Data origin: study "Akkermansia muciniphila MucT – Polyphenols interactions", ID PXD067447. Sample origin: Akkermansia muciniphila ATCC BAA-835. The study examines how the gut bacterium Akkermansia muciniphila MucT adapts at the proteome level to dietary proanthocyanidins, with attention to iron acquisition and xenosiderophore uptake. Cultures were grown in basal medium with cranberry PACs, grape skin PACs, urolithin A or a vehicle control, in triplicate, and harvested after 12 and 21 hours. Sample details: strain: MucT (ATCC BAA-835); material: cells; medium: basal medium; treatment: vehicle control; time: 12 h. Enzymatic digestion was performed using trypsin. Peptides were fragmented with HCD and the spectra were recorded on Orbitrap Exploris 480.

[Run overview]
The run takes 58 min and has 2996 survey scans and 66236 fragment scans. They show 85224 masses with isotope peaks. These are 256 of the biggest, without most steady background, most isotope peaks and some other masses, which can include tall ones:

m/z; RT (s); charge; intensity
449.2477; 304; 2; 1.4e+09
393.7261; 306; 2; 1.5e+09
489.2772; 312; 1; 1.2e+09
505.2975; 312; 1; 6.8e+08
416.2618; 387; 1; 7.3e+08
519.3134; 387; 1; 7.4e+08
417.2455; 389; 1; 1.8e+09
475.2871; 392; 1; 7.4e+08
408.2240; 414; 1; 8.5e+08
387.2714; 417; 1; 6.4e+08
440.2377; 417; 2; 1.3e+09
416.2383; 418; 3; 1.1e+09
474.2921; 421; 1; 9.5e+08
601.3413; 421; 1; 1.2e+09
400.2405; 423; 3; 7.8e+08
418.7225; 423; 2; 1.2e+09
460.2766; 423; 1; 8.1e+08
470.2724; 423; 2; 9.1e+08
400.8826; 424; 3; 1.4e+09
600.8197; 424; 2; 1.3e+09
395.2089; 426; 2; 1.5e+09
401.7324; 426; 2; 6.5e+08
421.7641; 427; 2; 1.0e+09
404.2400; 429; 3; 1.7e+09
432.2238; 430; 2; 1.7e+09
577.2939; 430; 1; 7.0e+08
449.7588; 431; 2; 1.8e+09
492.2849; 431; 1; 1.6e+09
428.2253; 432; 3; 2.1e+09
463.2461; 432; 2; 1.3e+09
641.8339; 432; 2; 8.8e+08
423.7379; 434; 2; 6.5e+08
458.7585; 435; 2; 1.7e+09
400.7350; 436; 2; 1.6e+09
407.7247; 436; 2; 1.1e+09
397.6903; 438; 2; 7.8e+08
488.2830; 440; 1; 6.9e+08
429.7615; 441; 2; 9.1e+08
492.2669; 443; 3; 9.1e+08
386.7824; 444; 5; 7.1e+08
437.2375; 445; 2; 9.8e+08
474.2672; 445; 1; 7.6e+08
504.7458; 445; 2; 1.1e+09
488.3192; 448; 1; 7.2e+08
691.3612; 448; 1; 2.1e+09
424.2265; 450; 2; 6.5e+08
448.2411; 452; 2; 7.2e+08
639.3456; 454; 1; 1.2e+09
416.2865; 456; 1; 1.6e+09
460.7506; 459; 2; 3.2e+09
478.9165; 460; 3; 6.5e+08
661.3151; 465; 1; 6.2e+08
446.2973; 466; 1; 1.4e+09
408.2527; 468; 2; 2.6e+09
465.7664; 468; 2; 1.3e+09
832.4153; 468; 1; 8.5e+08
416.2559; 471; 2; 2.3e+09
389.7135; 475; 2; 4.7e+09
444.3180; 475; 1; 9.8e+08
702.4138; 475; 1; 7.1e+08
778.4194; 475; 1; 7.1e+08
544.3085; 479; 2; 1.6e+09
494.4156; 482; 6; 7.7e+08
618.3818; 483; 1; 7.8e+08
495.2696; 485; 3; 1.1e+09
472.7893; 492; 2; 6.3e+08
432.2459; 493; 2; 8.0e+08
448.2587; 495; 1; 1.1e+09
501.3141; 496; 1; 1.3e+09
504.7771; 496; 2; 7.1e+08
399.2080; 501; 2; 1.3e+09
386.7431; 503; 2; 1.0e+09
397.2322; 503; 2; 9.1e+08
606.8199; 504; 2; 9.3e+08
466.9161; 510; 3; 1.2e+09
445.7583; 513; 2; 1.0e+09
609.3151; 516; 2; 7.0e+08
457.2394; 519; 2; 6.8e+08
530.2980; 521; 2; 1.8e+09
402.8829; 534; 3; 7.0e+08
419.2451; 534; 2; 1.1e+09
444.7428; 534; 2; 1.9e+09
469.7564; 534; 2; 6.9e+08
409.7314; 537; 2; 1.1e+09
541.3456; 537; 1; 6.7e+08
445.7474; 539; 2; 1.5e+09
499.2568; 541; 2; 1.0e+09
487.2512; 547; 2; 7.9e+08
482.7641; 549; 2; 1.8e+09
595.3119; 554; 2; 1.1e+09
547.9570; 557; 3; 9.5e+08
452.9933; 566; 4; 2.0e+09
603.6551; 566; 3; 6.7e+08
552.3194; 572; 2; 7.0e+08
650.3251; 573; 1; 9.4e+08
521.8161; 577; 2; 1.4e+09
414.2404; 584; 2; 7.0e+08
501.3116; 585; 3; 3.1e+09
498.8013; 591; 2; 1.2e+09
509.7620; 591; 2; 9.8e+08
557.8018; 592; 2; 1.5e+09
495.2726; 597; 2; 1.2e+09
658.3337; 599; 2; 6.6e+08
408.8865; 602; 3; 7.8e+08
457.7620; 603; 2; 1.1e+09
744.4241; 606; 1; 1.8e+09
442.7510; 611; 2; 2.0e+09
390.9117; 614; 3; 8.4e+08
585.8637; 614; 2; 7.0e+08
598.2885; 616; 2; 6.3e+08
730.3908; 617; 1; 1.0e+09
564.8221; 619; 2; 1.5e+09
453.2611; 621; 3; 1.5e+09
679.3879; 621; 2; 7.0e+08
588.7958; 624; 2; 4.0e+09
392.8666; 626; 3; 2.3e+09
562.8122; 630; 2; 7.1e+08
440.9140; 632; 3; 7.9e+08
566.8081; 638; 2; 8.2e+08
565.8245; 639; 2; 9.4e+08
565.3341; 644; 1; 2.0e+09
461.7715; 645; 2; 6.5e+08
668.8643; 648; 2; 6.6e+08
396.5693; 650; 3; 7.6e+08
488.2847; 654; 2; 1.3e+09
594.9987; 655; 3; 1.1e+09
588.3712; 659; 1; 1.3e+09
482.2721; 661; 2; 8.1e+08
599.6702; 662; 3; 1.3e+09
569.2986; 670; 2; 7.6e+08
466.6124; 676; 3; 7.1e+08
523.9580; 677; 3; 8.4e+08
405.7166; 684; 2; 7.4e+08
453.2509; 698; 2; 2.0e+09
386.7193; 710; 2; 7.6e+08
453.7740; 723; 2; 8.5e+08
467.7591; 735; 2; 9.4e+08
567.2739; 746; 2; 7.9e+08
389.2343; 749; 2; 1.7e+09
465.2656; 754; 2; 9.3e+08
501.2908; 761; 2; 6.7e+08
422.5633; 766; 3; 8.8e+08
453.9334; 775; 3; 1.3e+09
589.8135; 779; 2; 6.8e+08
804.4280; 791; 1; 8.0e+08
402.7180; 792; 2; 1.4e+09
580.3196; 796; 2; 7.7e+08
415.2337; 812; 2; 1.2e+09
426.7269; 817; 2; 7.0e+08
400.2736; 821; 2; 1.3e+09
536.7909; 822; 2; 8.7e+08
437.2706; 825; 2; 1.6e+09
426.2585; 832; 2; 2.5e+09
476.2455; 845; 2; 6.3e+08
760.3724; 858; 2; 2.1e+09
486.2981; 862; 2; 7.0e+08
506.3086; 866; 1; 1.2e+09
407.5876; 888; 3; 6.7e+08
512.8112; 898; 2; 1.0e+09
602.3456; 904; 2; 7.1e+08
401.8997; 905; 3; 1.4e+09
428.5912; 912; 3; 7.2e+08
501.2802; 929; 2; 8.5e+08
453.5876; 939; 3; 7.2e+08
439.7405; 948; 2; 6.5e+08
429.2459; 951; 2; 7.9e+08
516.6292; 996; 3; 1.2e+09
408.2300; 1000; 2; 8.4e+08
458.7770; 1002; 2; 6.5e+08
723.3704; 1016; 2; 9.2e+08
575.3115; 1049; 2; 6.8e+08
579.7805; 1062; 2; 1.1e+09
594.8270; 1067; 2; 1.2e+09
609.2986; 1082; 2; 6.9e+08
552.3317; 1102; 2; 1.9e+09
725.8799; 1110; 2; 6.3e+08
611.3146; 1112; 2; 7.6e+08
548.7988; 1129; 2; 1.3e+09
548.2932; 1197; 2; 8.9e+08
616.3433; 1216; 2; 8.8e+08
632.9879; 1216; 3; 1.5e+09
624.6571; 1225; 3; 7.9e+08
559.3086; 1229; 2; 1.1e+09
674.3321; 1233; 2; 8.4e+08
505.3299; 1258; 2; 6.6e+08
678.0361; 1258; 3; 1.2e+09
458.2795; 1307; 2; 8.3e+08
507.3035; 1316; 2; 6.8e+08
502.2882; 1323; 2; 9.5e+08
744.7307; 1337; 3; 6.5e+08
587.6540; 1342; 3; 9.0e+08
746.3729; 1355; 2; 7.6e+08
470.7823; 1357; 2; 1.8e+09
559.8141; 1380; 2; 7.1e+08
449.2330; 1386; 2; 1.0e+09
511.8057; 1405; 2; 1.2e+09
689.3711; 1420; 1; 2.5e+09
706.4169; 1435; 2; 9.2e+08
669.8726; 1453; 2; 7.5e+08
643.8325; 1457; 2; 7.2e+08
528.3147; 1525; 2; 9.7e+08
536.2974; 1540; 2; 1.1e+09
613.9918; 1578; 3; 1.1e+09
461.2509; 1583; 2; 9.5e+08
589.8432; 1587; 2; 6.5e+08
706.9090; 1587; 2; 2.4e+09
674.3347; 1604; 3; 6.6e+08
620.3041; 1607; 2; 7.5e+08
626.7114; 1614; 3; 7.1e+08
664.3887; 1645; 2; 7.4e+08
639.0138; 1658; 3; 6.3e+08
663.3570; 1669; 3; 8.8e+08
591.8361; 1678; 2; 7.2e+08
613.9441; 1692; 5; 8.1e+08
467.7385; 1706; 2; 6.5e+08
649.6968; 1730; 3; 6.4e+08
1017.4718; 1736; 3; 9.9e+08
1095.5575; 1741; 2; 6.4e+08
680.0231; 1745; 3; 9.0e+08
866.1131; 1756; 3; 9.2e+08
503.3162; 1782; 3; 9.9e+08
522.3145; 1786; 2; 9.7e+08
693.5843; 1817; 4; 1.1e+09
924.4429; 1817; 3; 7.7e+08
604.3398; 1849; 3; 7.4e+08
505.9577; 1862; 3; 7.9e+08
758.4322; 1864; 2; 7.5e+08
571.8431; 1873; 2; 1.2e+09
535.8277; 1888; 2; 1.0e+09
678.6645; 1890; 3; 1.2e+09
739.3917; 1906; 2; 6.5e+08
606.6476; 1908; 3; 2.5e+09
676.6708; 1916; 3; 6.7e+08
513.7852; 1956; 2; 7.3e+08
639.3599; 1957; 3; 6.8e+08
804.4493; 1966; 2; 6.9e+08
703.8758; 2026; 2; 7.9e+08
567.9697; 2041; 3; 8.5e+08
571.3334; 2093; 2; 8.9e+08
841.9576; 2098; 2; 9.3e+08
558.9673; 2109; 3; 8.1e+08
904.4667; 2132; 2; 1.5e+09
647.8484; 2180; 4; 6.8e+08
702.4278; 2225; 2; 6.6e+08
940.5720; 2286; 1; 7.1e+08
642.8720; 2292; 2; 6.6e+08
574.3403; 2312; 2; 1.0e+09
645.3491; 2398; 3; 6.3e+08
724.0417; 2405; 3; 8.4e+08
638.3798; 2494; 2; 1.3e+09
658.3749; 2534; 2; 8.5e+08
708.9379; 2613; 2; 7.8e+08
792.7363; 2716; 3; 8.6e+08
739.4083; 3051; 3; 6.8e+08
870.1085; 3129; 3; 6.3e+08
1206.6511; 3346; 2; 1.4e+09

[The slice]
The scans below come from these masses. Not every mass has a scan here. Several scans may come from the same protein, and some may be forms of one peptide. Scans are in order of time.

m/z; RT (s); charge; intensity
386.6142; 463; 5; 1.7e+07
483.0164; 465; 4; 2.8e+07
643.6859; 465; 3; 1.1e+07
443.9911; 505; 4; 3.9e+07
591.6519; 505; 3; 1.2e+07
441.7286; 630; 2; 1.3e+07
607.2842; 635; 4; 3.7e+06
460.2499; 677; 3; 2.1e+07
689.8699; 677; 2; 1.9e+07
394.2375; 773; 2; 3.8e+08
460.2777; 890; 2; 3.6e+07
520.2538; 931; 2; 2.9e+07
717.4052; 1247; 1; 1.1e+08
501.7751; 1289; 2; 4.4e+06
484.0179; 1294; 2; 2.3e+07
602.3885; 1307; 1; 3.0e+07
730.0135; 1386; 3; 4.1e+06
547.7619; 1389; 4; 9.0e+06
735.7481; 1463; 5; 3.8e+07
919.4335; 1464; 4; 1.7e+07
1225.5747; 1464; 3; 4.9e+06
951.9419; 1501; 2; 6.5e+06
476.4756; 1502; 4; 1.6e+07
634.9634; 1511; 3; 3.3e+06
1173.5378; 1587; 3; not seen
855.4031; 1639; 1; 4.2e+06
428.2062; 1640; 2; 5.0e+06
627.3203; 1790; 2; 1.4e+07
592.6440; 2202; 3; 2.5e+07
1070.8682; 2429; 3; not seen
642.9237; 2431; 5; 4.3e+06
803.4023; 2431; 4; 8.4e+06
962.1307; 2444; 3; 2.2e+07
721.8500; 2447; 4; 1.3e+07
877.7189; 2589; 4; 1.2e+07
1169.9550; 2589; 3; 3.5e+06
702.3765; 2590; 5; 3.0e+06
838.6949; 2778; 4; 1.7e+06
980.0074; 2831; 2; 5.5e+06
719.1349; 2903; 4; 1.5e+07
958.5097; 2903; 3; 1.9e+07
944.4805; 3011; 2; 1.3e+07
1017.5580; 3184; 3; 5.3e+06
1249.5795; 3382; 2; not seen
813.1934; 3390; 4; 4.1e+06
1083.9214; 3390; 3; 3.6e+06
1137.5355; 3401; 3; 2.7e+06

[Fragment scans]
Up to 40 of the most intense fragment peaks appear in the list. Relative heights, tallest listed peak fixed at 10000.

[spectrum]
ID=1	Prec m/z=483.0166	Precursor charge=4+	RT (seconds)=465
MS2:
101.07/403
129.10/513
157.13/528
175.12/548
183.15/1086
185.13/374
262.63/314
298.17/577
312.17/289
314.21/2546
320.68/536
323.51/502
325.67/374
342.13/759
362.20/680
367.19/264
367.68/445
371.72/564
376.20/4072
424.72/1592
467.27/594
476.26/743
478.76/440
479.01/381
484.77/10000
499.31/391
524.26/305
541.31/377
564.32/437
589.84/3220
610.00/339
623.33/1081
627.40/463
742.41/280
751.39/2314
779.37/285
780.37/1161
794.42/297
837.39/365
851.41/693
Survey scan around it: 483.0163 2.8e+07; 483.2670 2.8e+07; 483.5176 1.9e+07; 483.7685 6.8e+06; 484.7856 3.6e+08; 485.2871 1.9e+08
Sequence: THREVQPIPEDKPARR (99%)
Fragment annotation:
ion	m/z
y1	175.12
y4	499.31
y5	627.40
y5^2+	314.21
y6^2+	371.72
y8^2+	484.77
y8^3+	323.51
y9^2+	541.31
y10^2+	589.84
y14^3+	564.32
y15^3+	610.00
b4	524.26
b4^2+	262.63
b5	623.33
b5^2+	312.17
b6	751.39
b6^2+	376.20
b7^2+	424.72
y8-NH3^2+	476.26
b6-H2O^2+	367.19
b6-NH3^2+	367.68
precursor-NH3^4+	478.76
internal-PED	342.13
immonium Q	101.07

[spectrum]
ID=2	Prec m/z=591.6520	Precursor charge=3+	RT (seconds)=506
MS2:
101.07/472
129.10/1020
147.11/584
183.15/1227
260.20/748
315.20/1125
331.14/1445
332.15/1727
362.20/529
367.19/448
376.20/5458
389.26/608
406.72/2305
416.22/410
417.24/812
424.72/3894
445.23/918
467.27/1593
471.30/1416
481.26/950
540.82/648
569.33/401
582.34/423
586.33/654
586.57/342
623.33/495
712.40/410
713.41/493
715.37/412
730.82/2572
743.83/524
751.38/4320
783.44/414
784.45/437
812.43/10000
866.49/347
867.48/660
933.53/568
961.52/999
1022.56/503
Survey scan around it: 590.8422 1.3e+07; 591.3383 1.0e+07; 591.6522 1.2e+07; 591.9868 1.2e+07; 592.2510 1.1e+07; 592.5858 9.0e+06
Against scan 1, the neutral mass is about 156.10 Da lighter. Shared peaks include scan 1's b5, b6, b6^2+ and b7^2+. Shifted by that mass, divided by the ion's charge: scan 1's y5 to 471.30 (y4 here), y8^2+ to 406.72 (y7^2+ here).
Sequence: THREVQPIPEDKPAR (99%)
Fragment annotation:
ion	m/z
y4	471.30
y5	586.33
y6	715.37
y7	812.43
y7^2+	406.72
y9	1022.56
b5	623.33
b6	751.38
b6^2+	376.20
b7^2+	424.72
b8	961.52
b8^2+	481.26
b6-H2O^2+	367.19
a8	933.53
immonium Q	101.07

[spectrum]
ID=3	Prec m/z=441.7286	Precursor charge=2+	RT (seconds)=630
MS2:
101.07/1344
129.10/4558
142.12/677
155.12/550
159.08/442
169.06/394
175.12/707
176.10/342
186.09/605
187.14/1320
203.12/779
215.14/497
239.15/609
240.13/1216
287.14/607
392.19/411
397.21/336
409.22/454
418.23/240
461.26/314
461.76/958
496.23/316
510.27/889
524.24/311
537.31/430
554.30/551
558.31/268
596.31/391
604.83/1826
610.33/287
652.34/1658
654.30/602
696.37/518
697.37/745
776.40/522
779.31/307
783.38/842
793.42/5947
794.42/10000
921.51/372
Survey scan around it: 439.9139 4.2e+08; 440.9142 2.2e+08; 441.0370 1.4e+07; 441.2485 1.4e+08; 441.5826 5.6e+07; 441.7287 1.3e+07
Sequence: VMDSFRK (90%)
Fragment annotation:
ion	m/z
y4	537.31
y5	652.34
y6	783.38
y6^2+	392.19
y1-H2O	129.10
a2	203.12
Apparently also in the isolation window: ITGQKPSVTYAR [z=3] - y1 175.12, b2 215.14, y3 409.22, y4 510.27, y6 696.37, y7 793.42, y8 921.51

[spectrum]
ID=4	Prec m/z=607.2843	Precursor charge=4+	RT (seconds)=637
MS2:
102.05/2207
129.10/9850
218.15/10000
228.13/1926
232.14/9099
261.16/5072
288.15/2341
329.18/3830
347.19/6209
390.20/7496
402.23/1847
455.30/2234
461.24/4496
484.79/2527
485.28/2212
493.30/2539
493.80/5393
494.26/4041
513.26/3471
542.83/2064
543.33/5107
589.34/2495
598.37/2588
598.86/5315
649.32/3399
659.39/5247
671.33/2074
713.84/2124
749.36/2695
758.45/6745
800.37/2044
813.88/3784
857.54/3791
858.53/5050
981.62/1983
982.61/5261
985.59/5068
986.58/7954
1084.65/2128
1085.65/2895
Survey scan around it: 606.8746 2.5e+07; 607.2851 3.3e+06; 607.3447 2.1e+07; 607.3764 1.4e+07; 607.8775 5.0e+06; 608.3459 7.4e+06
Sequence: RMPQTGEEAESPQKGDSWQHK (90%)
Fragment annotation:
ion	m/z
y11^2+	649.32
y12^2+	713.84
y13^2+	749.36
b2	288.15
b4	513.26
b6	671.33
b7	800.37
b15^2+	813.88
y1-H2O	129.10
immonium E	102.05
Apparently also in the isolation window: KVQVVALKDGR [z=2] - y2 232.14, b4 455.30, y6 659.39, y7 758.45, b9 981.62, y10 1084.65

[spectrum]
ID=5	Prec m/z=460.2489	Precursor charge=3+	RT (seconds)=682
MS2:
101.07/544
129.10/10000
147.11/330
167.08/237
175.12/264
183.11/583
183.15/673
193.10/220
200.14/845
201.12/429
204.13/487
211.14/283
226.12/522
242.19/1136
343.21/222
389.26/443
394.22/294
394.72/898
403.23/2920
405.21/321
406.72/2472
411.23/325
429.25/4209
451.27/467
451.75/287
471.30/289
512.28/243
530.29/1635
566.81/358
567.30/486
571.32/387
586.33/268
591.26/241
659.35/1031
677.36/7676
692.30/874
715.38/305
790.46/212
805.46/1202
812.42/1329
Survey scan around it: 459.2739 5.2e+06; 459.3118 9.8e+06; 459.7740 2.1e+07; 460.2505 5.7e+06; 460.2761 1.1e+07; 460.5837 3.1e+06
Relative to scan 2, the neutral mass is about 394.21 Da lighter. Shared peaks include scan 2's y4, y5, y6, y7 and y7^2+. Moved by the same mass: scan 2's b8 to 567.30 (b5 here).
Sequence: EVQPIPEDKPAR (90%)
Fragment annotation:
ion	m/z
y1	175.12
y3	343.21
y4	471.30
y5	586.33
y6	715.38
y7	812.42
y7^2+	406.72
b5	567.30
y10-H2O^2+	566.81
a2	201.12
immonium Q	101.07

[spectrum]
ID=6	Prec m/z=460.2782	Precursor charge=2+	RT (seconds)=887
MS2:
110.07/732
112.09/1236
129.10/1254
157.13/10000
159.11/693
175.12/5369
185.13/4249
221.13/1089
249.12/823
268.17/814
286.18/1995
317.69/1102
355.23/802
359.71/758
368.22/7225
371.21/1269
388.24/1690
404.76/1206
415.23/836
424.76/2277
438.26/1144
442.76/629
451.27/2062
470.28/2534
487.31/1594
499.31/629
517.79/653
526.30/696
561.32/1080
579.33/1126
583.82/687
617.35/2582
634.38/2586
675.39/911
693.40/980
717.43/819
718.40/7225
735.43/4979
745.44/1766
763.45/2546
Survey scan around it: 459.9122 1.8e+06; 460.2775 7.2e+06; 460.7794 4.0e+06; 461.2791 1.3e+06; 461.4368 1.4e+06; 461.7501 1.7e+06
Sequence: AITFVGRR (99%)
Fragment annotation:
ion	m/z
y1	175.12
y3	388.24
y4	487.31
y5	634.38
y5^2+	317.69
y6	735.43
y6^2+	368.22
y7^2+	424.76
b2	185.13
b3	286.18
b7	745.44
y3-NH3	371.21
y4-NH3	470.28
y5-NH3	617.35
y6-NH3	718.40
y6-NH3^2+	359.71
b3-H2O	268.17
b4-H2O	415.23
a2	157.13
precursor-H2O^2+	451.27
internal-TF-CO	221.13
internal-TF	249.12
immonium R-NH3	112.09

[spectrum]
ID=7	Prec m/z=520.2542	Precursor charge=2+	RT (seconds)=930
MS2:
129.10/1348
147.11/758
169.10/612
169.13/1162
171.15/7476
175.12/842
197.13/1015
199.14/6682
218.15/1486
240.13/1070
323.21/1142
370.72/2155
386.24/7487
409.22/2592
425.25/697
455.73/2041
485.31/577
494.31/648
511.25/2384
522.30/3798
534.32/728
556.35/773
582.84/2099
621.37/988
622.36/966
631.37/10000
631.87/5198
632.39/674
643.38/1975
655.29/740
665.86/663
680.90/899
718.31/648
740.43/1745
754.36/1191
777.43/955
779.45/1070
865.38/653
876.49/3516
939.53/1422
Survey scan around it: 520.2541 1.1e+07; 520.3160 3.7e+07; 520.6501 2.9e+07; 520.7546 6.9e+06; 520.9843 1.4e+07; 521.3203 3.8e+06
Sequence: ERVMDSFR (90%)
Fragment annotation:
ion	m/z
y1	175.12
y3	409.22
y5	655.29
y6	754.36
y7^2+	455.73
b6	718.31
b7	865.38
precursor-H2O^2+	511.25
Apparently also in the isolation window: VVVPPKGAAPSAVPAAK [z=3] - y1 147.11, b2 199.14, y2 218.15, y4 386.24, y5 485.31, y6 556.35, y7 643.38, y8 740.43, y11 939.53

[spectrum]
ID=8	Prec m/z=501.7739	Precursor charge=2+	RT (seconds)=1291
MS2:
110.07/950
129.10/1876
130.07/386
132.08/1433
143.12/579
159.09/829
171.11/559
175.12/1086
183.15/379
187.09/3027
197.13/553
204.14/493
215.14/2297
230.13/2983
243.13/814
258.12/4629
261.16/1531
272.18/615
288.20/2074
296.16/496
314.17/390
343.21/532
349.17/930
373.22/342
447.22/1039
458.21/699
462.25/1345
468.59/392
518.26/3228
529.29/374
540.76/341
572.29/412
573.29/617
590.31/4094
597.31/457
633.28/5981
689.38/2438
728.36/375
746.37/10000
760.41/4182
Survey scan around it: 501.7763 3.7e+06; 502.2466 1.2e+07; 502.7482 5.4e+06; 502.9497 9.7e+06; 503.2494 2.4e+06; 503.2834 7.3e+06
Sequence: ELAVQIC[+71.0371]R (90%)
Fragment annotation:
ion	m/z
y1	175.12
y2	349.17
y3	462.25
y4	590.31
y5	689.38
y6	760.41
b2	243.13
b3	314.17
y4-H2O	572.29
y4-NH3	573.29
b3-H2O	296.16
a2	215.14

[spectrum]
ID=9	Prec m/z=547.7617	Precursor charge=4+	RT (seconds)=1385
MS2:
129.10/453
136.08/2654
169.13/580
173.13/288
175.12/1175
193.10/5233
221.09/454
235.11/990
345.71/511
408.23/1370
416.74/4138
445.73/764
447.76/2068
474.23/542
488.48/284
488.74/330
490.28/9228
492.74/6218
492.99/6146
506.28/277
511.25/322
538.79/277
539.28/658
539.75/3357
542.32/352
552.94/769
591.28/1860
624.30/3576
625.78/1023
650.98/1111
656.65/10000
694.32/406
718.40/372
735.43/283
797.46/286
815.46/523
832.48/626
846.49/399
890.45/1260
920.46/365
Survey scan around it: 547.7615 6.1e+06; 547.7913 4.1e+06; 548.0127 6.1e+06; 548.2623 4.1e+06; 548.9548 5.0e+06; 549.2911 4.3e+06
Sequence: GYPVDRLHGDMPQMMRER (90%)
Fragment annotation:
ion	m/z
y1	175.12
y7^2+	474.23
y8^2+	539.75
y10^2+	625.78
y13^3+	552.94
y14^3+	591.28
y15^3+	624.30
y16^3+	656.65
y16^4+	492.74
b2	221.09
a2	193.10
internal-PVDRLH	718.40
immonium Y	136.08
y16^4+ M+1	492.99

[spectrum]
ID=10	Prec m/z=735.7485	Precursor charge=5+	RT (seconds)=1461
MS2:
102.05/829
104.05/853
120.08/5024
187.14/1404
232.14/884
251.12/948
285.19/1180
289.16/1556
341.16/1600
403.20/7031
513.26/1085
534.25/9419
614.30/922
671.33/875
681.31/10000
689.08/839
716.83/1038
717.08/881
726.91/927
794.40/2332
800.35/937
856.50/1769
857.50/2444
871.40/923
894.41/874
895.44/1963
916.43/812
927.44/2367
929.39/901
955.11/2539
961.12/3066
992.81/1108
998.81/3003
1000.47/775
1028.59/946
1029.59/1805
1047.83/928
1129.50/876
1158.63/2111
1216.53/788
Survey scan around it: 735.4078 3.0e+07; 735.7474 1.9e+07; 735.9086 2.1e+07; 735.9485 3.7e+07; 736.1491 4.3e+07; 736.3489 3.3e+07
Sequence: RMPQTGEEAESPQKGDSWQHKGDTVTLFMNGGR (90%)
Fragment annotation:
ion	m/z
y2	232.14
y3	289.16
y4	403.20
y5	534.25
y6	681.31
y6^2+	341.16
y7	794.40
y8	895.44
b4	513.26
b5	614.30
b6	671.33
b10	1129.50
b11	1216.53
b16^2+	871.40
b24^3+	894.41
b26^3+	961.12
b27^3+	998.81
b28^3+	1047.83
immonium E	102.05
immonium M	104.05
immonium F	120.08

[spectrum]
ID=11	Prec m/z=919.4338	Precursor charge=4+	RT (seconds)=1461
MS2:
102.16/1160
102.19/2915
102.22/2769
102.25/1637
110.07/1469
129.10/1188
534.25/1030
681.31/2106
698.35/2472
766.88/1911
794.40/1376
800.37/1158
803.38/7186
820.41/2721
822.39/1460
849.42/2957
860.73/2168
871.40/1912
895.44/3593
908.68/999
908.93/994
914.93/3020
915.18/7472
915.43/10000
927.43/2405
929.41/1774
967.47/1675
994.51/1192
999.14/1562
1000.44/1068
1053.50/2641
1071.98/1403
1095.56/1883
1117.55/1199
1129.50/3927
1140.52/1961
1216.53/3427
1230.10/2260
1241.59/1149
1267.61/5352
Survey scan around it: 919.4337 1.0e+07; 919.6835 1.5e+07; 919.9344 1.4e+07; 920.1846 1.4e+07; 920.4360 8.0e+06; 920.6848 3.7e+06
The same neutral mass as scan 10, in a different charge state and at about the same time. The peaks in common include scan 10's b10, b11, b16^2+, y5, y6, y7 and y8.
Sequence: RMPQTGEEAESPQKGDSWQHKGDTVTLFMNGGR (99%)
Fragment annotation:
ion	m/z
y5	534.25
y6	681.31
y7	794.40
y8	895.44
y9	994.51
y10	1095.56
y12	1267.61
y13^2+	698.35
y14^2+	766.88
y17^2+	967.47
y19^2+	1053.50
y20^2+	1117.55
y22^2+	1230.10
y22^3+	820.41
y23^3+	849.42
b7	800.37
b8	929.41
b9	1000.44
b10	1129.50
b11	1216.53
b16^2+	871.40
b19^2+	1071.98
b20^2+	1140.52
b21^3+	803.38
b22^3+	822.39
b23^3+	860.73
b25^3+	927.43
y16-NH3^2+	915.43
precursor-H2O^4+	914.93
precursor-NH3^4+	915.18
immonium H	110.07

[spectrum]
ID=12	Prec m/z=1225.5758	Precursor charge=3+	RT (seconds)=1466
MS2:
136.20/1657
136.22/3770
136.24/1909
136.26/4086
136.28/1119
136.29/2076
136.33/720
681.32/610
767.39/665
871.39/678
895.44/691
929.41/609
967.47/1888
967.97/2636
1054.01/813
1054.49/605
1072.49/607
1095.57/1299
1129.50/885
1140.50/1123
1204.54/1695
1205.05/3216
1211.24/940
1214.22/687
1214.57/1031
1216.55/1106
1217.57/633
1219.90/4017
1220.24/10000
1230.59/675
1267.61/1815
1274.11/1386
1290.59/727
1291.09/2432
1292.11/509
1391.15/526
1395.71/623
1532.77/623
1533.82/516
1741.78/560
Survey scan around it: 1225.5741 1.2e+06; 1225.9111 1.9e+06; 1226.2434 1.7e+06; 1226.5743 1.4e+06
Same neutral mass as scan 11, in a different charge state and at about the same time. Shared peaks include that scan's b10, b16^2+, b20^2+, y6, y8, y10, y12 and y17^2+.
Sequence: RMPQTGEEAESPQKGDSWQHKGDTVTLFMNGGR (90%)
Fragment annotation:
ion	m/z
y6	681.32
y8	895.44
y10	1095.57
y12	1267.61
y13	1395.71
y14	1532.77
y17^2+	967.47
b8	929.41
b10	1129.50
b16	1741.78
b16^2+	871.39
b20^2+	1140.50
b21^2+	1204.54
b23^2+	1290.59
precursor-NH3^3+	1219.90
y17^2+ M+1	967.97
b21^2+ M+1	1205.05
precursor-NH3^3+ M+1	1220.24

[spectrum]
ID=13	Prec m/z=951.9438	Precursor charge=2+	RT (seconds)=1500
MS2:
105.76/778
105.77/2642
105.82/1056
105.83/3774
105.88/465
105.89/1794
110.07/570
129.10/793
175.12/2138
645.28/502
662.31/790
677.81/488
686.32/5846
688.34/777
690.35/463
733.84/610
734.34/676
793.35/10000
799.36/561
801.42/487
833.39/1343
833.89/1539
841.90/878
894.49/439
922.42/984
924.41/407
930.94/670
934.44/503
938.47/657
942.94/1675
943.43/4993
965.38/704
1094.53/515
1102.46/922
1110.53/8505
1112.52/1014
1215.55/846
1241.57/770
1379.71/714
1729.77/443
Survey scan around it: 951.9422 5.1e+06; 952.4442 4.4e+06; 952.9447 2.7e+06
Sequence: GYPVDRLHGDMPQMMR (99%)
Fragment annotation:
ion	m/z
y1	175.12
y5	662.31
y6	793.35
y8	965.38
y9	1102.46
y10	1215.55
y11^2+	686.32
y14^2+	841.90
b6	688.34
b7	801.42
b8	938.47
b10	1110.53
b11	1241.57
b13^2+	733.84
b14^2+	799.36
y5-NH3	645.28
y11-NH3^2+	677.81
y14-NH3^2+	833.39
precursor-H2O^2+	942.94
precursor-NH3^2+	943.43
immonium H	110.07
b13^2+ M+1	734.34
y14-NH3^2+ M+1	833.89

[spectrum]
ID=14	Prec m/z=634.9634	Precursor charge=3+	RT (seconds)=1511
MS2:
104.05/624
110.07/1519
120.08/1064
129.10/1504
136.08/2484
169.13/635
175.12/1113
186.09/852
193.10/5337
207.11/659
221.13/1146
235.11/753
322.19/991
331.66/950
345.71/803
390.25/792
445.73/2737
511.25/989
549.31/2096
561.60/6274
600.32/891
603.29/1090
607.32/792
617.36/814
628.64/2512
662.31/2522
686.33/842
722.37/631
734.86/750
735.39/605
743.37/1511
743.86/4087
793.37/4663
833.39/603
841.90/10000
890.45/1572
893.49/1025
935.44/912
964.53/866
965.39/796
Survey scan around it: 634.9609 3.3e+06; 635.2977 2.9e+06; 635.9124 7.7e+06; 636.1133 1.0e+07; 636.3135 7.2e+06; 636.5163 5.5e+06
The same neutral mass as scan 13, at another charge and at about the same time. Recurring here: scan 13's y1, y5, y11^2+ and y14^2+.
Sequence: GYPVDRLHGDMPQMMR (90%)
Fragment annotation:
ion	m/z
y1	175.12
y5	662.31
y5^2+	331.66
y11^2+	686.33
y13^2+	793.37
y14^2+	841.90
y14^3+	561.60
y14-NH3^2+	833.39
a2	193.10
immonium M	104.05
immonium H	110.07
immonium Y	136.08

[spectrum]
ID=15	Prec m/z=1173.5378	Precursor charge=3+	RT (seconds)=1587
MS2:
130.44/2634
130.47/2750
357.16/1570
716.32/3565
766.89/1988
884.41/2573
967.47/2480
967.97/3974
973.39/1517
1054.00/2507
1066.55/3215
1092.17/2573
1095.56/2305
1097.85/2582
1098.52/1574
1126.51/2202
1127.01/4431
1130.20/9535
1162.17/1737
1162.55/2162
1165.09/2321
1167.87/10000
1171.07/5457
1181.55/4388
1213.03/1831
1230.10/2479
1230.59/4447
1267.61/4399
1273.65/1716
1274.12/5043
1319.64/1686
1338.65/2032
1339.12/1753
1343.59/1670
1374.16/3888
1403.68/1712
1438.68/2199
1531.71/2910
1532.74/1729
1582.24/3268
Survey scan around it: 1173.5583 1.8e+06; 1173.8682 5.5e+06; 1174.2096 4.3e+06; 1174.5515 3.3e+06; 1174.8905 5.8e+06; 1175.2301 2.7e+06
Relative to scan 12, this peptide measures about 156.11 Da lighter. Recurring here: that scan's y10, y12 and y17^2+. Shifted by that mass: that scan's b10 to 973.39 (b9 here).
Sequence: MPQTGEEAESPQKGDSWQHKGDTVTLFMNGGR (60%); else another sequence or form (40%)
Fragment annotation:
ion	m/z
y10	1095.56
y12	1267.61
y14^2+	766.89
y17^2+	967.47
y22^2+	1230.10
b3	357.16
b9	973.39
b20^2+	1126.51
precursor-NH3^3+	1167.87
y17^2+ M+1	967.97
b20^2+ M+1	1127.01
y22^2+ M+1	1230.59

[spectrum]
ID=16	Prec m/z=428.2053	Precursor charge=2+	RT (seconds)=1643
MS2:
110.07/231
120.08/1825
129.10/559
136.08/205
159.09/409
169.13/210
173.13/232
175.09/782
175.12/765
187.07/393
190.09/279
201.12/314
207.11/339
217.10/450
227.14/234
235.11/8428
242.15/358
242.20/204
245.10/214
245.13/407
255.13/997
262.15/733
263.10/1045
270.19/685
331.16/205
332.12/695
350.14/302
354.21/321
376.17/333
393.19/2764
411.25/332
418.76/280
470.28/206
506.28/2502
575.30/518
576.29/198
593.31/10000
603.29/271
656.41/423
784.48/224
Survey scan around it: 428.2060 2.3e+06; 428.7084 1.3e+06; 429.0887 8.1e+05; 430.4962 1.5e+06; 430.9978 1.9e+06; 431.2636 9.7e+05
Sequence: DFSLMSR (99%)
Fragment annotation:
ion	m/z
y1	175.12
y2	262.15
y3	393.19
y4	506.28
y5	593.31
b2	263.10
b3	350.14
y2-NH3	245.13
b3-H2O	332.12
a2	235.11
internal-SL-CO	173.13
internal-SL	201.12
immonium F	120.08

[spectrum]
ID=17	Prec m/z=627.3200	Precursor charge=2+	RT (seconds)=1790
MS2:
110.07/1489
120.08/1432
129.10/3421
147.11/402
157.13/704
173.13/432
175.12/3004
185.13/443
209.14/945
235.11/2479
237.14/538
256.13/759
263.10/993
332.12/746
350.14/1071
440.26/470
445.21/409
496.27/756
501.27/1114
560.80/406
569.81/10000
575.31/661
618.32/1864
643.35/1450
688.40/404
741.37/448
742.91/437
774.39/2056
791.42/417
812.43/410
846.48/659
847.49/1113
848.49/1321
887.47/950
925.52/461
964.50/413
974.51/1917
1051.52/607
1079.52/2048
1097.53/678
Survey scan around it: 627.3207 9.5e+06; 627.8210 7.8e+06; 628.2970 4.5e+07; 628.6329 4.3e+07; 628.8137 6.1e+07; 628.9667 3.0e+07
Compared with scan 16, this peptide measures about 398.23 Da heavier. Recurring here: scan 16's b2, b3 and y1. Shifted by that mass: that scan's y3 to 791.42 (y6 here).
Sequence: DFSLMSRIER (99%)
Fragment annotation:
ion	m/z
y1	175.12
y6	791.42
y8^2+	496.27
y9^2+	569.81
b2	263.10
b3	350.14
b9	1079.52
y5-NH3	643.35
y6-NH3	774.39
y7-NH3	887.47
y8-NH3	974.51
y9-H2O^2+	560.80
b3-H2O	332.12
b4-H2O	445.21
a2	235.11
a9	1051.52
precursor-H2O^2+	618.32
immonium F	120.08

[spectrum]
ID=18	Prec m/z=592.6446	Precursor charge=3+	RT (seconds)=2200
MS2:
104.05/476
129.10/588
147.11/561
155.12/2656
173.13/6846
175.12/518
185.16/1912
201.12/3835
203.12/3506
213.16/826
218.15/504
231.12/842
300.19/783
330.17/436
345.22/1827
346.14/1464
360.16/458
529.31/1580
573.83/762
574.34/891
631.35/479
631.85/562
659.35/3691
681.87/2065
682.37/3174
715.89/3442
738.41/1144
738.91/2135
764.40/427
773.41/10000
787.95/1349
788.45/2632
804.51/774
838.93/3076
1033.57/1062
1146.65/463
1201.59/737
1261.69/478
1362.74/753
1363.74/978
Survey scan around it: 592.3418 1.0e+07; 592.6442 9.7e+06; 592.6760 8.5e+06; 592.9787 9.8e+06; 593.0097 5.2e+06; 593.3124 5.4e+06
Sequence: VMDLMESGALRLDGLR (90%)
Fragment annotation:
ion	m/z
y1	175.12
y3	345.22
y10^2+	529.31
y12^2+	659.35
y13^2+	715.89
y14^2+	773.41
y15^2+	838.93
b2	231.12
b3	346.14
y14-H2O^2+	764.40
a2	203.12
internal-MDL	360.16
immonium M	104.05
Apparently also in the isolation window: TVVITDINDFRLGLAK [z=3] - y1 147.11, b2 201.12, y2 218.15, b3 300.19, y7 804.51, y9 1033.57, y11 1261.69, y12 1362.74

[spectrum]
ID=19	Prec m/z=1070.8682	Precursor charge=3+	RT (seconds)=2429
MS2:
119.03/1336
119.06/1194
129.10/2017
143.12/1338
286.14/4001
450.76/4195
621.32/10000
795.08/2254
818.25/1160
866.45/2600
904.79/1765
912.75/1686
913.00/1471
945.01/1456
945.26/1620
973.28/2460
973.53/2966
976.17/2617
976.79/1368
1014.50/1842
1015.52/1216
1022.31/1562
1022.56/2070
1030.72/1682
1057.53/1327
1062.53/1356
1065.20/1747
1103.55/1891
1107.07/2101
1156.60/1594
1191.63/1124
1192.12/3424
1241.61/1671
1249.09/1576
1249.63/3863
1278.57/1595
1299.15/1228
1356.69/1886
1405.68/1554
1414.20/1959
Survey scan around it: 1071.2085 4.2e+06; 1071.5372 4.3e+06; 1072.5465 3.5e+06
Sequence: GLDVDDVDAVVNFELPRDPEDYVHRIGR (60%); else another sequence or form (40%)
Fragment annotation:
ion	m/z
y7^2+	450.76
y8	1015.52
y10^2+	621.32
y11	1356.69
y20^2+	1191.63
b3	286.14
b23-NH3^2+	1278.57
a2	143.12
precursor-NH3^3+	1065.20

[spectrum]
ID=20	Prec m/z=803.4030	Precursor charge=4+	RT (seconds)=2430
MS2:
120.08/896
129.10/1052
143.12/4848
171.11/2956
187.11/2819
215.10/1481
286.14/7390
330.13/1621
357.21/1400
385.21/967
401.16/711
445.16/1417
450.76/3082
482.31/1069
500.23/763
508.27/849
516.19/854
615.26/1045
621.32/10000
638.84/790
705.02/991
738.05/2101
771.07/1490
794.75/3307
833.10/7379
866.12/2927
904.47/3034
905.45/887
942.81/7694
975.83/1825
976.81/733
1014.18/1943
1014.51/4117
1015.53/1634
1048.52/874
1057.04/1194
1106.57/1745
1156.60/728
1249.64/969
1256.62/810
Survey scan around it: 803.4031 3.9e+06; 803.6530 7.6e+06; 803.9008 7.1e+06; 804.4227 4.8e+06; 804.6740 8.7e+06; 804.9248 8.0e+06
Sequence: GLDVDDVDAVVNFELPRDPEDYVHRIGR (90%)
Fragment annotation:
ion	m/z
y7^2+	450.76
y8	1015.53
y8^2+	508.27
y10^2+	621.32
y17^2+	1057.04
y17^3+	705.02
y18^2+	1106.57
y18^3+	738.05
y19^3+	771.07
y20^3+	794.75
y21^3+	833.10
y22^3+	866.12
y23^3+	904.47
y24^3+	942.81
y25^3+	975.83
y26^3+	1014.18
b2	171.11
b3	286.14
b4	385.21
b5	500.23
b6	615.26
y17-NH3^2+	1048.52
a2	143.12
a4	357.21
internal-DV-CO	187.11
internal-DV	215.10
internal-DVD	330.13
internal-DVDD	445.16
immonium F	120.08
y26^3+ M+1	1014.51

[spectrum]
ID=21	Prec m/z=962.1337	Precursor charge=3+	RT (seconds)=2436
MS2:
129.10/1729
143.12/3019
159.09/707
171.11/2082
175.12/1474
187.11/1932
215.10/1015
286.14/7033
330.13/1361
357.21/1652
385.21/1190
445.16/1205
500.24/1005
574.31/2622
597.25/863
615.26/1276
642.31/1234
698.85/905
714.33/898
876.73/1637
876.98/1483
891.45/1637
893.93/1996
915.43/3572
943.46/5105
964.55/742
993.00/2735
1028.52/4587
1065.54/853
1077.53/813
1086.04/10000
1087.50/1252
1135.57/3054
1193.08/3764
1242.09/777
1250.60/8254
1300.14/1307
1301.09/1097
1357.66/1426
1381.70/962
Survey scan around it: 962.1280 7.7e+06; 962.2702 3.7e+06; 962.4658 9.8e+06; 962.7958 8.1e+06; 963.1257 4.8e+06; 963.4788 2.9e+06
Compared with scan 20, this peptide measures about 326.20 Da lighter. Shared peaks include that scan's b2, b3, b4, b5 and b6. Shifted by that mass, divided by the ion's charge: scan 20's y17^2+ to 893.93 (y14^2+ here), y18^2+ to 943.46 (y15^2+ here).
Sequence: GLDVDDVDAVVNFELPRDPEDYVHR (99%)
Fragment annotation:
ion	m/z
y1	175.12
y4	574.31
y7	915.43
y10^2+	642.31
y11^2+	698.85
y14^2+	893.93
y15^2+	943.46
y16^2+	993.00
y17^2+	1028.52
y18^2+	1086.04
y19^2+	1135.57
y20^2+	1193.08
y21^2+	1250.60
y22^2+	1300.14
b2	171.11
b3	286.14
b4	385.21
b5	500.24
b6	615.26
b7	714.33
y18-NH3^2+	1077.53
y21-NH3^2+	1242.09
b6-H2O	597.25
a2	143.12
a4	357.21
internal-DV-CO	187.11
internal-DV	215.10
internal-DVD	330.13
internal-DVDD	445.16

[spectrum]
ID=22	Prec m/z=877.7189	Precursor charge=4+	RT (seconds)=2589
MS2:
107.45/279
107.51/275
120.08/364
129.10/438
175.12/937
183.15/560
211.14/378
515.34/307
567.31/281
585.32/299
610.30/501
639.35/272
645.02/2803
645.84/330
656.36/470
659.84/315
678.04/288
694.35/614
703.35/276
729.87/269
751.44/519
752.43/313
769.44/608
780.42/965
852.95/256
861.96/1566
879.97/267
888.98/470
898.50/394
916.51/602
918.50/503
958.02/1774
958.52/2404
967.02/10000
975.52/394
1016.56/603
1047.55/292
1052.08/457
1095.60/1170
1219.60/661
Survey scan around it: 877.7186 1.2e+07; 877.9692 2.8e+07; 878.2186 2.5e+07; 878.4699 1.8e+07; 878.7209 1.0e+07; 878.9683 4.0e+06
Sequence: EVDKLALFMDGVSAVPIYGGSSFRPQLDALRR (90%)
Fragment annotation:
ion	m/z
y1	175.12
y4	515.34
y14^2+	780.42
y15^2+	861.96
y16^2+	918.50
y17^2+	967.02
y17^3+	645.02
y18^2+	1016.56
y18^3+	678.04
y19^2+	1052.08
y20^2+	1095.60
b5	585.32
b6	656.36
b7	769.44
b8	916.51
b9	1047.55
b11	1219.60
b11^2+	610.30
b12^2+	659.84
b13^2+	703.35
y15-H2O^2+	852.95
y17-H2O^2+	958.02
y17-NH3^2+	958.52
b5-H2O	567.31
b7-H2O	751.44
b7-NH3	752.43
b8-H2O	898.50
b13-H2O^2+	694.35
b14-H2O^2+	729.87
internal-PI-CO	183.15
internal-PI	211.14
immonium F	120.08

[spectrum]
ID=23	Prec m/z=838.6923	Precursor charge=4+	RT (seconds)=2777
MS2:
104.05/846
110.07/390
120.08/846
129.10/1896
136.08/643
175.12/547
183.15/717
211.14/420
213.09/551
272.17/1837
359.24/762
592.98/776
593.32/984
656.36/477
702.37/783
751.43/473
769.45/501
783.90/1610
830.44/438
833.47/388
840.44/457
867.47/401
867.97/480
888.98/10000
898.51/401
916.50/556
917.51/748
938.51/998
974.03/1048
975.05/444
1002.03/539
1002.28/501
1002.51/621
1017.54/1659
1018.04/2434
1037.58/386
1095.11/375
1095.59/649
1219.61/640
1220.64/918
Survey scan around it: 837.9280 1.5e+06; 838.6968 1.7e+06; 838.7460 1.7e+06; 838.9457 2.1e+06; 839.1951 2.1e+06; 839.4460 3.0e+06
Relative to scan 22, this peptide measures about 156.11 Da lighter. The peaks in common include scan 22's b6, b7, b8, b11 and y1. Moved by the same mass, divided by the ion's charge: scan 22's y4 to 359.24 (y3 here), y14^2+ to 702.37 (y13^2+ here), y15^2+ to 783.90 (y14^2+ here), y16^2+ to 840.44 (y15^2+ here), y17^2+ to 888.98 (y16^2+ here).
Sequence: EVDKLALFMDGVSAVPIYGGSSFRPQLDALR (90%)
Fragment annotation:
ion	m/z
y1	175.12
y3	359.24
y13^2+	702.37
y14^2+	783.90
y15^2+	840.44
y16^2+	888.98
y16^3+	592.98
y17^2+	938.51
y18^2+	974.03
y19^2+	1017.54
y21^2+	1095.59
b6	656.36
b7	769.45
b8	916.50
b11	1219.61
y10-NH3^2+	593.32
b7-H2O	751.43
b8-H2O	898.51
internal-PI-CO	183.15
internal-PI	211.14
immonium M	104.05
immonium F	120.08
immonium Y	136.08
y19^2+ M+1	1018.04

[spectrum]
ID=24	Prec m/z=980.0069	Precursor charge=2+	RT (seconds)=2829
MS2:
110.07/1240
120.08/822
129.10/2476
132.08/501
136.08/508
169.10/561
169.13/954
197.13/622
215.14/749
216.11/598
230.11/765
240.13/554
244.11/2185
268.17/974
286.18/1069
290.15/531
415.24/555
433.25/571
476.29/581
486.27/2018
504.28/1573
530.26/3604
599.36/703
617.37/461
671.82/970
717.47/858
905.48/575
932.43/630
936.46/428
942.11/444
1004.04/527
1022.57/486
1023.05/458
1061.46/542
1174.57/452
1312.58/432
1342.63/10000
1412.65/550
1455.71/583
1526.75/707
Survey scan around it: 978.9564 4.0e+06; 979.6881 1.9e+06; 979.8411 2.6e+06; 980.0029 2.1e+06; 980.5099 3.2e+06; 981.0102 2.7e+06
Sequence: TLAFAIPALEC[+71.0371]IDPEER (40%); else another sequence or form (60%)
Fragment annotation:
ion	m/z
y4	530.26
y8	1061.46
y11	1342.63
y11^2+	671.82
y12	1455.71
y13	1526.75
b2	215.14
b3	286.18
b5	504.28
b6	617.37
b2-H2O	197.13
b3-H2O	268.17
b4-H2O	415.24
b5-H2O	486.27
b6-H2O	599.36
a5	476.29
internal-PA	169.10
internal-AFA	290.15
immonium F	120.08

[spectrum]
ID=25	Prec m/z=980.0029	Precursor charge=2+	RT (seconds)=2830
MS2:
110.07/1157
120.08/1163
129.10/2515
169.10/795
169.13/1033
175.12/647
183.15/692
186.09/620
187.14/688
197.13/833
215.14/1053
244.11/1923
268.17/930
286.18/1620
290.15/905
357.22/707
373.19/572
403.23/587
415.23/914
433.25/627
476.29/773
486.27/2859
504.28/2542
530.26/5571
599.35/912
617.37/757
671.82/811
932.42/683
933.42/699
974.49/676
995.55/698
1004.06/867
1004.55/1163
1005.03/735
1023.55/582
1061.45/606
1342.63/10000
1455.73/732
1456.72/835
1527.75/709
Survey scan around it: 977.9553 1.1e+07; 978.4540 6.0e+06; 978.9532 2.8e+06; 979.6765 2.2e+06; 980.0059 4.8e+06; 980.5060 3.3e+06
Sequence: TLAFAIPALEC[+71.0371]IDPEER (70%); else another sequence or form (30%)
Fragment annotation:
ion	m/z
y1	175.12
y4	530.26
y7	932.42
y11	1342.63
y11^2+	671.82
y12	1455.73
b2	215.14
b3	286.18
b4	433.25
b5	504.28
b6	617.37
b2-H2O	197.13
b3-H2O	268.17
b4-H2O	415.23
b5-H2O	486.27
b6-H2O	599.35
a2	187.14
a5	476.29
internal-PA	169.10
internal-AFA	290.15
internal-LAFA	403.23
immonium F	120.08
y7 M+1	933.42
y12 M+1	1456.72

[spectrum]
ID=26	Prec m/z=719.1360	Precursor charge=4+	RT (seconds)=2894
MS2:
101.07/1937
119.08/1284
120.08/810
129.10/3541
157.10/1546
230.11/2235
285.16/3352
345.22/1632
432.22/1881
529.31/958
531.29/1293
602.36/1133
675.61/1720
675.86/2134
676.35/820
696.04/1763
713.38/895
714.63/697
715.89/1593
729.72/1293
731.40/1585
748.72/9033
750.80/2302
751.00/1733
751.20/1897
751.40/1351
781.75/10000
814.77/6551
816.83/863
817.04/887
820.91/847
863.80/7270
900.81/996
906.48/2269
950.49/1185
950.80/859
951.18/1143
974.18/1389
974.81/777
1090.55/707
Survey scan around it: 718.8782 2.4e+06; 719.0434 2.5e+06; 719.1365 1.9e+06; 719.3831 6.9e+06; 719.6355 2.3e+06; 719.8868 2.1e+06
Compared with scan 18, this peptide measures about 1097.60 Da heavier. Recurring here: scan 18's y3, y10^2+ and y13^2+.
Sequence: GVQFVVGTPGRVMDLMESGALRLDGLR (90%)
Fragment annotation:
ion	m/z
y3	345.22
y10^2+	529.31
y13^2+	715.89
y19^3+	696.04
y20^3+	729.72
y21^3+	748.72
y22^3+	781.75
y23^3+	814.77
y24^3+	863.80
y25^3+	906.48
b2	157.10
b3	285.16
b4	432.22
b5	531.29
a2	129.10
precursor-H2O^4+	714.63
immonium Q	101.07
immonium F	120.08

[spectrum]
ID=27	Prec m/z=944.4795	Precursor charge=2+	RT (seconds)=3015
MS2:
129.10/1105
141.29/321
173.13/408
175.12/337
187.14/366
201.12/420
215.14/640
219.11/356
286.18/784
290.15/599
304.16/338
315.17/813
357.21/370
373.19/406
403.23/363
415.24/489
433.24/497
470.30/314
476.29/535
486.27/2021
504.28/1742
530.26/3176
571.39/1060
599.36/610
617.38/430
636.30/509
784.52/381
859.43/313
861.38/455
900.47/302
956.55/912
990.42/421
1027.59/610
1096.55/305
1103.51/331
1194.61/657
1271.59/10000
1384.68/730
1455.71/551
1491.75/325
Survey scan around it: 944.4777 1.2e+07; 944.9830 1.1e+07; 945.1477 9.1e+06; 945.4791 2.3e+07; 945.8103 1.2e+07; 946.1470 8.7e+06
Sequence: TLAFAIPALECIDPEER (99%)
Fragment annotation:
ion	m/z
y1	175.12
y2	304.16
y4	530.26
y7	861.38
y8	990.42
y9	1103.51
y11	1271.59
y11^2+	636.30
y12	1384.68
y13	1455.71
b2	215.14
b3	286.18
b4	433.24
b5	504.28
b10	1027.59
b4-H2O	415.24
b5-H2O	486.27
b6-H2O	599.36
a2	187.14
a5	476.29
internal-AF	219.11
internal-AFA	290.15
internal-LAFA	403.23

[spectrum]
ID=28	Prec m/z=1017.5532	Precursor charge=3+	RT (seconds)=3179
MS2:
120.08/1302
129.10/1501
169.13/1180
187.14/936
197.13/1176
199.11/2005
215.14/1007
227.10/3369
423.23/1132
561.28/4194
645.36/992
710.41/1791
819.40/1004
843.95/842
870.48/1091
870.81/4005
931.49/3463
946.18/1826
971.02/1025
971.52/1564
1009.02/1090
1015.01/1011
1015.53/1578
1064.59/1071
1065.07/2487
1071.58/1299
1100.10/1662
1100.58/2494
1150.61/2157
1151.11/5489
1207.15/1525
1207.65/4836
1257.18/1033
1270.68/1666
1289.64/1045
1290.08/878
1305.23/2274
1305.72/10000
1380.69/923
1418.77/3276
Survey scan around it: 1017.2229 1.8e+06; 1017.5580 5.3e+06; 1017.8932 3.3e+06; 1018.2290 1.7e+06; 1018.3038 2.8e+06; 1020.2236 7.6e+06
Sequence: LTPEPVLTAVQ[+0.9840]VDQLRTESLVDDILER (70%); else LTPEPVLTAVQVDQ[+0.9840]LRTESLVDDILER (15%); else another sequence or form (15%)
Fragment annotation (best match):
ion	m/z
y5	645.36
y11	1289.64
y14^2+	843.95
y17^2+	1015.53
y18^2+	1065.07
y19^2+	1100.58
y20^2+	1151.11
y21^2+	1207.65
y22^2+	1257.18
y23^2+	1305.72
y25^2+	1418.77
y25^3+	946.18
b2	215.14
b11	1150.61
b2-H2O	197.13
b4-H2O	423.23
a2	187.14
internal-TP	199.11
internal-PE	227.10

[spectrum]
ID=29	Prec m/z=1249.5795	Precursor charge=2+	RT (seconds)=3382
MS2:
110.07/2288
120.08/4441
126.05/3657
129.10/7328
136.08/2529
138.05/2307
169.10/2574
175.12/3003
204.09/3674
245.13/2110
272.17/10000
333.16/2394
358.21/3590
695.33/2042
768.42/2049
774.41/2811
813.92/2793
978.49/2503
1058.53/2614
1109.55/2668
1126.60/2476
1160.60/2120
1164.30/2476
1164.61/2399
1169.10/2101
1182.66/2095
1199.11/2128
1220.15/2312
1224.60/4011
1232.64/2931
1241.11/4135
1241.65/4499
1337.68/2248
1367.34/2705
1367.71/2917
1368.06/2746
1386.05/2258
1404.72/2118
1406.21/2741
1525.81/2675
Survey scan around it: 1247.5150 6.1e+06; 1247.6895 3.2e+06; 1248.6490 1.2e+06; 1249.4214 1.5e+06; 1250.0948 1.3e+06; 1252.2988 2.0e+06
Sequence: MLILDEADEMLDMGFLEDIER (90%)
Fragment annotation:
ion	m/z
y1	175.12
y6	774.41
y8	978.49
b2	245.13
b3	358.21
immonium F	120.08

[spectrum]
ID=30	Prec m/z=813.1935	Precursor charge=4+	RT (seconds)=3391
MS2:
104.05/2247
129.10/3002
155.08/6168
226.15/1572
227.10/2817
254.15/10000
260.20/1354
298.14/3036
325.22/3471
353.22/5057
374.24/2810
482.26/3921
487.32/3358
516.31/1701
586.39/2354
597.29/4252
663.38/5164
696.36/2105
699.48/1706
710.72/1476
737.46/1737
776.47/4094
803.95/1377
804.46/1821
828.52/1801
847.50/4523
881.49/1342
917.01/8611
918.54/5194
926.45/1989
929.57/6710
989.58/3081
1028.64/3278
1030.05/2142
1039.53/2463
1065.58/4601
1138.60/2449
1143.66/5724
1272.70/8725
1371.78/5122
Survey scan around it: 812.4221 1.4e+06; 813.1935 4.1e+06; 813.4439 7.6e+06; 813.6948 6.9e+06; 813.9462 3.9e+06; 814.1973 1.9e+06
Sequence: LKPDAVLPEELKEVEAAPEAMAAALFDLLR (90%)
Fragment annotation:
ion	m/z
y4	516.31
y5	663.38
y6	776.47
y7	847.50
y8	918.54
y9	989.58
b7	737.46
b16^2+	881.49
b17^2+	917.01
b19^2+	1030.05
b20^2+	1065.58
b20^3+	710.72
b5-H2O^2+	254.15
internal-APE	298.14
immonium M	104.05

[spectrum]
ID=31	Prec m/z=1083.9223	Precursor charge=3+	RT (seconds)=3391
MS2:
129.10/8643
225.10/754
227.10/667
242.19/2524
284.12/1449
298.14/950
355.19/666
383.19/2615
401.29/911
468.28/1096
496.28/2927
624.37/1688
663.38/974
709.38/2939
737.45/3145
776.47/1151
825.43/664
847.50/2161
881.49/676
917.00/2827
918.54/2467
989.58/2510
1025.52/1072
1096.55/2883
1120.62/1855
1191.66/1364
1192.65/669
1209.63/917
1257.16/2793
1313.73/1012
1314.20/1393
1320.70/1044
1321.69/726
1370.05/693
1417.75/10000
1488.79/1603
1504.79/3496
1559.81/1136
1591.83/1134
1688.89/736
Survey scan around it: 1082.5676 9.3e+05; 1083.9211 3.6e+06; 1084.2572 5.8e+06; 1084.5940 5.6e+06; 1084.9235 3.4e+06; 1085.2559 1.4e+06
The same neutral mass as scan 30, in a different charge state and at about the same time. Shared peaks include scan 30's b7, b16^2+, b17^2+, y5, y6, y7, y8 and y9.
Sequence: LKPDAVLPEELKEVEAAPEAMAAALFDLLR (99%)
Fragment annotation:
ion	m/z
y3	401.29
y5	663.38
y6	776.47
y7	847.50
y8	918.54
y9	989.58
y10	1120.62
y11	1191.66
y12	1320.70
y13	1417.75
y13^2+	709.38
y14	1488.79
y16	1688.89
y23^2+	1257.16
y28^2+	1504.79
b2	242.19
b6	624.37
b7	737.45
b16^2+	881.49
b17^2+	917.00
internal-PE	227.10
internal-PDA	284.12
internal-APE	298.14
internal-PDAV	383.19
internal-PDAVL	496.28

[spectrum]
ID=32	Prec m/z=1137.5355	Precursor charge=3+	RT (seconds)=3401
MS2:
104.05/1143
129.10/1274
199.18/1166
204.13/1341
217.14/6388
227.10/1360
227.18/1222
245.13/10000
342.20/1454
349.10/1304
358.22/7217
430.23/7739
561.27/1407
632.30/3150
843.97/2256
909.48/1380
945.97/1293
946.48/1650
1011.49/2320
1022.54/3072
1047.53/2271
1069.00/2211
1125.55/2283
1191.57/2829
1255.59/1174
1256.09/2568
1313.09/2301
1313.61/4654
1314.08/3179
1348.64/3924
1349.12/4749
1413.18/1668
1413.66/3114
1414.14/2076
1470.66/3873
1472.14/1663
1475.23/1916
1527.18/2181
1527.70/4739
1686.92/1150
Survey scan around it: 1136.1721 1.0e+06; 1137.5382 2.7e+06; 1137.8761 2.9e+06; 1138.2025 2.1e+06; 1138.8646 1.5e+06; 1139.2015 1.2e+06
Sequence: MLILDEADEMLDMGFLEDIERIADAMPEGK (90%)
Fragment annotation:
ion	m/z
y2	204.13
y4	430.23
y5	561.27
y6	632.30
y17^2+	945.97
y18^2+	1011.49
y19^2+	1069.00
y20^2+	1125.55
y22^2+	1255.59
y23^2+	1313.09
y24^2+	1348.64
y26^2+	1470.66
y27^2+	1527.18
b2	245.13
b3	358.22
y1-H2O	129.10
a2	217.14
internal-LI-CO	199.18
internal-PE	227.10
internal-LI	227.18
internal-ILD	342.20
immonium M	104.05
y17^2+ M+1	946.48
y22^2+ M+1	1256.09

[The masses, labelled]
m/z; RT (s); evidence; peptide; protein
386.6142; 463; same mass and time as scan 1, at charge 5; THREVQPIPEDKPARR; RNA helicase (B2UNH8)
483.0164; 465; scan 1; THREVQPIPEDKPARR; RNA helicase (B2UNH8)
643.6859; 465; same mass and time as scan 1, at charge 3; THREVQPIPEDKPARR; RNA helicase (B2UNH8)
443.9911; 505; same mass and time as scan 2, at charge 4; THREVQPIPEDKPAR; RNA helicase (B2UNH8)
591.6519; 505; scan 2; THREVQPIPEDKPAR; RNA helicase (B2UNH8)
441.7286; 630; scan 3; VMDSFRK; RNA helicase (B2UNH8)
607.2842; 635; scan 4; RMPQTGEEAESPQKGDSWQHK; RNA helicase (B2UNH8)
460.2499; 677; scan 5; EVQPIPEDKPAR; RNA helicase (B2UNH8)
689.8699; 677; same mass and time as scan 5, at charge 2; EVQPIPEDKPAR; RNA helicase (B2UNH8)
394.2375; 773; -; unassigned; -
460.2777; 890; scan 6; AITFVGRR; RNA helicase (B2UNH8)
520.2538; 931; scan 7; ERVMDSFR; RNA helicase (B2UNH8)
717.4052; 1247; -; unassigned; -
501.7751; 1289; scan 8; ELAVQIC[+71.0371]R; RNA helicase (B2UNH8)
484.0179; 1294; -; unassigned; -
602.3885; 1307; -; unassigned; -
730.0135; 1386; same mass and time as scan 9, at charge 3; GYPVDRLHGDMPQMMRER; RNA helicase (B2UNH8)
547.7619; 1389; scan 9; GYPVDRLHGDMPQMMRER; RNA helicase (B2UNH8)
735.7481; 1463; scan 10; RMPQTGEEAESPQKGDSWQHKGDTVTLFMNGGR; RNA helicase (B2UNH8)
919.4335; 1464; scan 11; RMPQTGEEAESPQKGDSWQHKGDTVTLFMNGGR; RNA helicase (B2UNH8)
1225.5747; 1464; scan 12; RMPQTGEEAESPQKGDSWQHKGDTVTLFMNGGR; RNA helicase (B2UNH8)
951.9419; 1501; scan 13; GYPVDRLHGDMPQMMR; RNA helicase (B2UNH8)
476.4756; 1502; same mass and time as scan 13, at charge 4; GYPVDRLHGDMPQMMR; RNA helicase (B2UNH8)
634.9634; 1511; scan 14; GYPVDRLHGDMPQMMR; RNA helicase (B2UNH8)
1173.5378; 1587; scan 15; MPQTGEEAESPQKGDSWQHKGDTVTLFMNGGR (uncertain); RNA helicase (B2UNH8), if the peptide is right
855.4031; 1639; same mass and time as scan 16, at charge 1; DFSLMSR; RNA helicase (B2UNH8)
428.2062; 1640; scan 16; DFSLMSR; RNA helicase (B2UNH8)
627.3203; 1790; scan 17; DFSLMSRIER; RNA helicase (B2UNH8)
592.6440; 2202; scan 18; VMDLMESGALRLDGLR; RNA helicase (B2UNH8)
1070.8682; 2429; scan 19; GLDVDDVDAVVNFELPRDPEDYVHRIGR (uncertain); RNA helicase (B2UNH8), if the peptide is right
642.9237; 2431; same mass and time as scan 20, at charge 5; GLDVDDVDAVVNFELPRDPEDYVHRIGR; RNA helicase (B2UNH8)
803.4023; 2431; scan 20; GLDVDDVDAVVNFELPRDPEDYVHRIGR; RNA helicase (B2UNH8)
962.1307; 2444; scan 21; GLDVDDVDAVVNFELPRDPEDYVHR; RNA helicase (B2UNH8)
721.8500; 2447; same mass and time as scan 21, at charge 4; GLDVDDVDAVVNFELPRDPEDYVHR; RNA helicase (B2UNH8)
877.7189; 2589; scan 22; EVDKLALFMDGVSAVPIYGGSSFRPQLDALRR; RNA helicase (B2UNH8)
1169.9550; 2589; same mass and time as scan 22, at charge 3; EVDKLALFMDGVSAVPIYGGSSFRPQLDALRR; RNA helicase (B2UNH8)
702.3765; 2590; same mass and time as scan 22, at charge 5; EVDKLALFMDGVSAVPIYGGSSFRPQLDALRR; RNA helicase (B2UNH8)
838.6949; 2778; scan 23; EVDKLALFMDGVSAVPIYGGSSFRPQLDALR; RNA helicase (B2UNH8)
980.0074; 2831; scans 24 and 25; TLAFAIPALEC[+71.0371]IDPEER (uncertain); RNA helicase (B2UNH8), if the peptide is right
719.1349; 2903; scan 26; GVQFVVGTPGRVMDLMESGALRLDGLR; RNA helicase (B2UNH8)
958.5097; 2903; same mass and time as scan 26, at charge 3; GVQFVVGTPGRVMDLMESGALRLDGLR; RNA helicase (B2UNH8)
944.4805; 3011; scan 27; TLAFAIPALECIDPEER; RNA helicase (B2UNH8)
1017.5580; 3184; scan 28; LTPEPVLTAVQ[+0.9840]VDQLRTESLVDDILER (site uncertain); RNA helicase (B2UNH8)
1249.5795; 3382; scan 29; MLILDEADEMLDMGFLEDIER; RNA helicase (B2UNH8)
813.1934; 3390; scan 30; LKPDAVLPEELKEVEAAPEAMAAALFDLLR; RNA helicase (B2UNH8)
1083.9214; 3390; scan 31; LKPDAVLPEELKEVEAAPEAMAAALFDLLR; RNA helicase (B2UNH8)
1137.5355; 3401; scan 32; MLILDEADEMLDMGFLEDIERIADAMPEGK; RNA helicase (B2UNH8)

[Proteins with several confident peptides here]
- Scans 1, 2, 3, 4, 5, 6, 7, 8, 9, 10, 11, 12, 13, 14, 16, 17, 18, 20, 21, 22, 23, 26, 27, 28, 29, 30, 31 and 32: 24 peptides of RNA helicase (Amuc_0452, B2UNH8). These scans cover residues 56-72, 84-180, 268-292, 307-334, 344-361, 367-423, 426-441 and 444-476 of its 604 residues. Scans 15, 19, 24 and 25 may belong here too.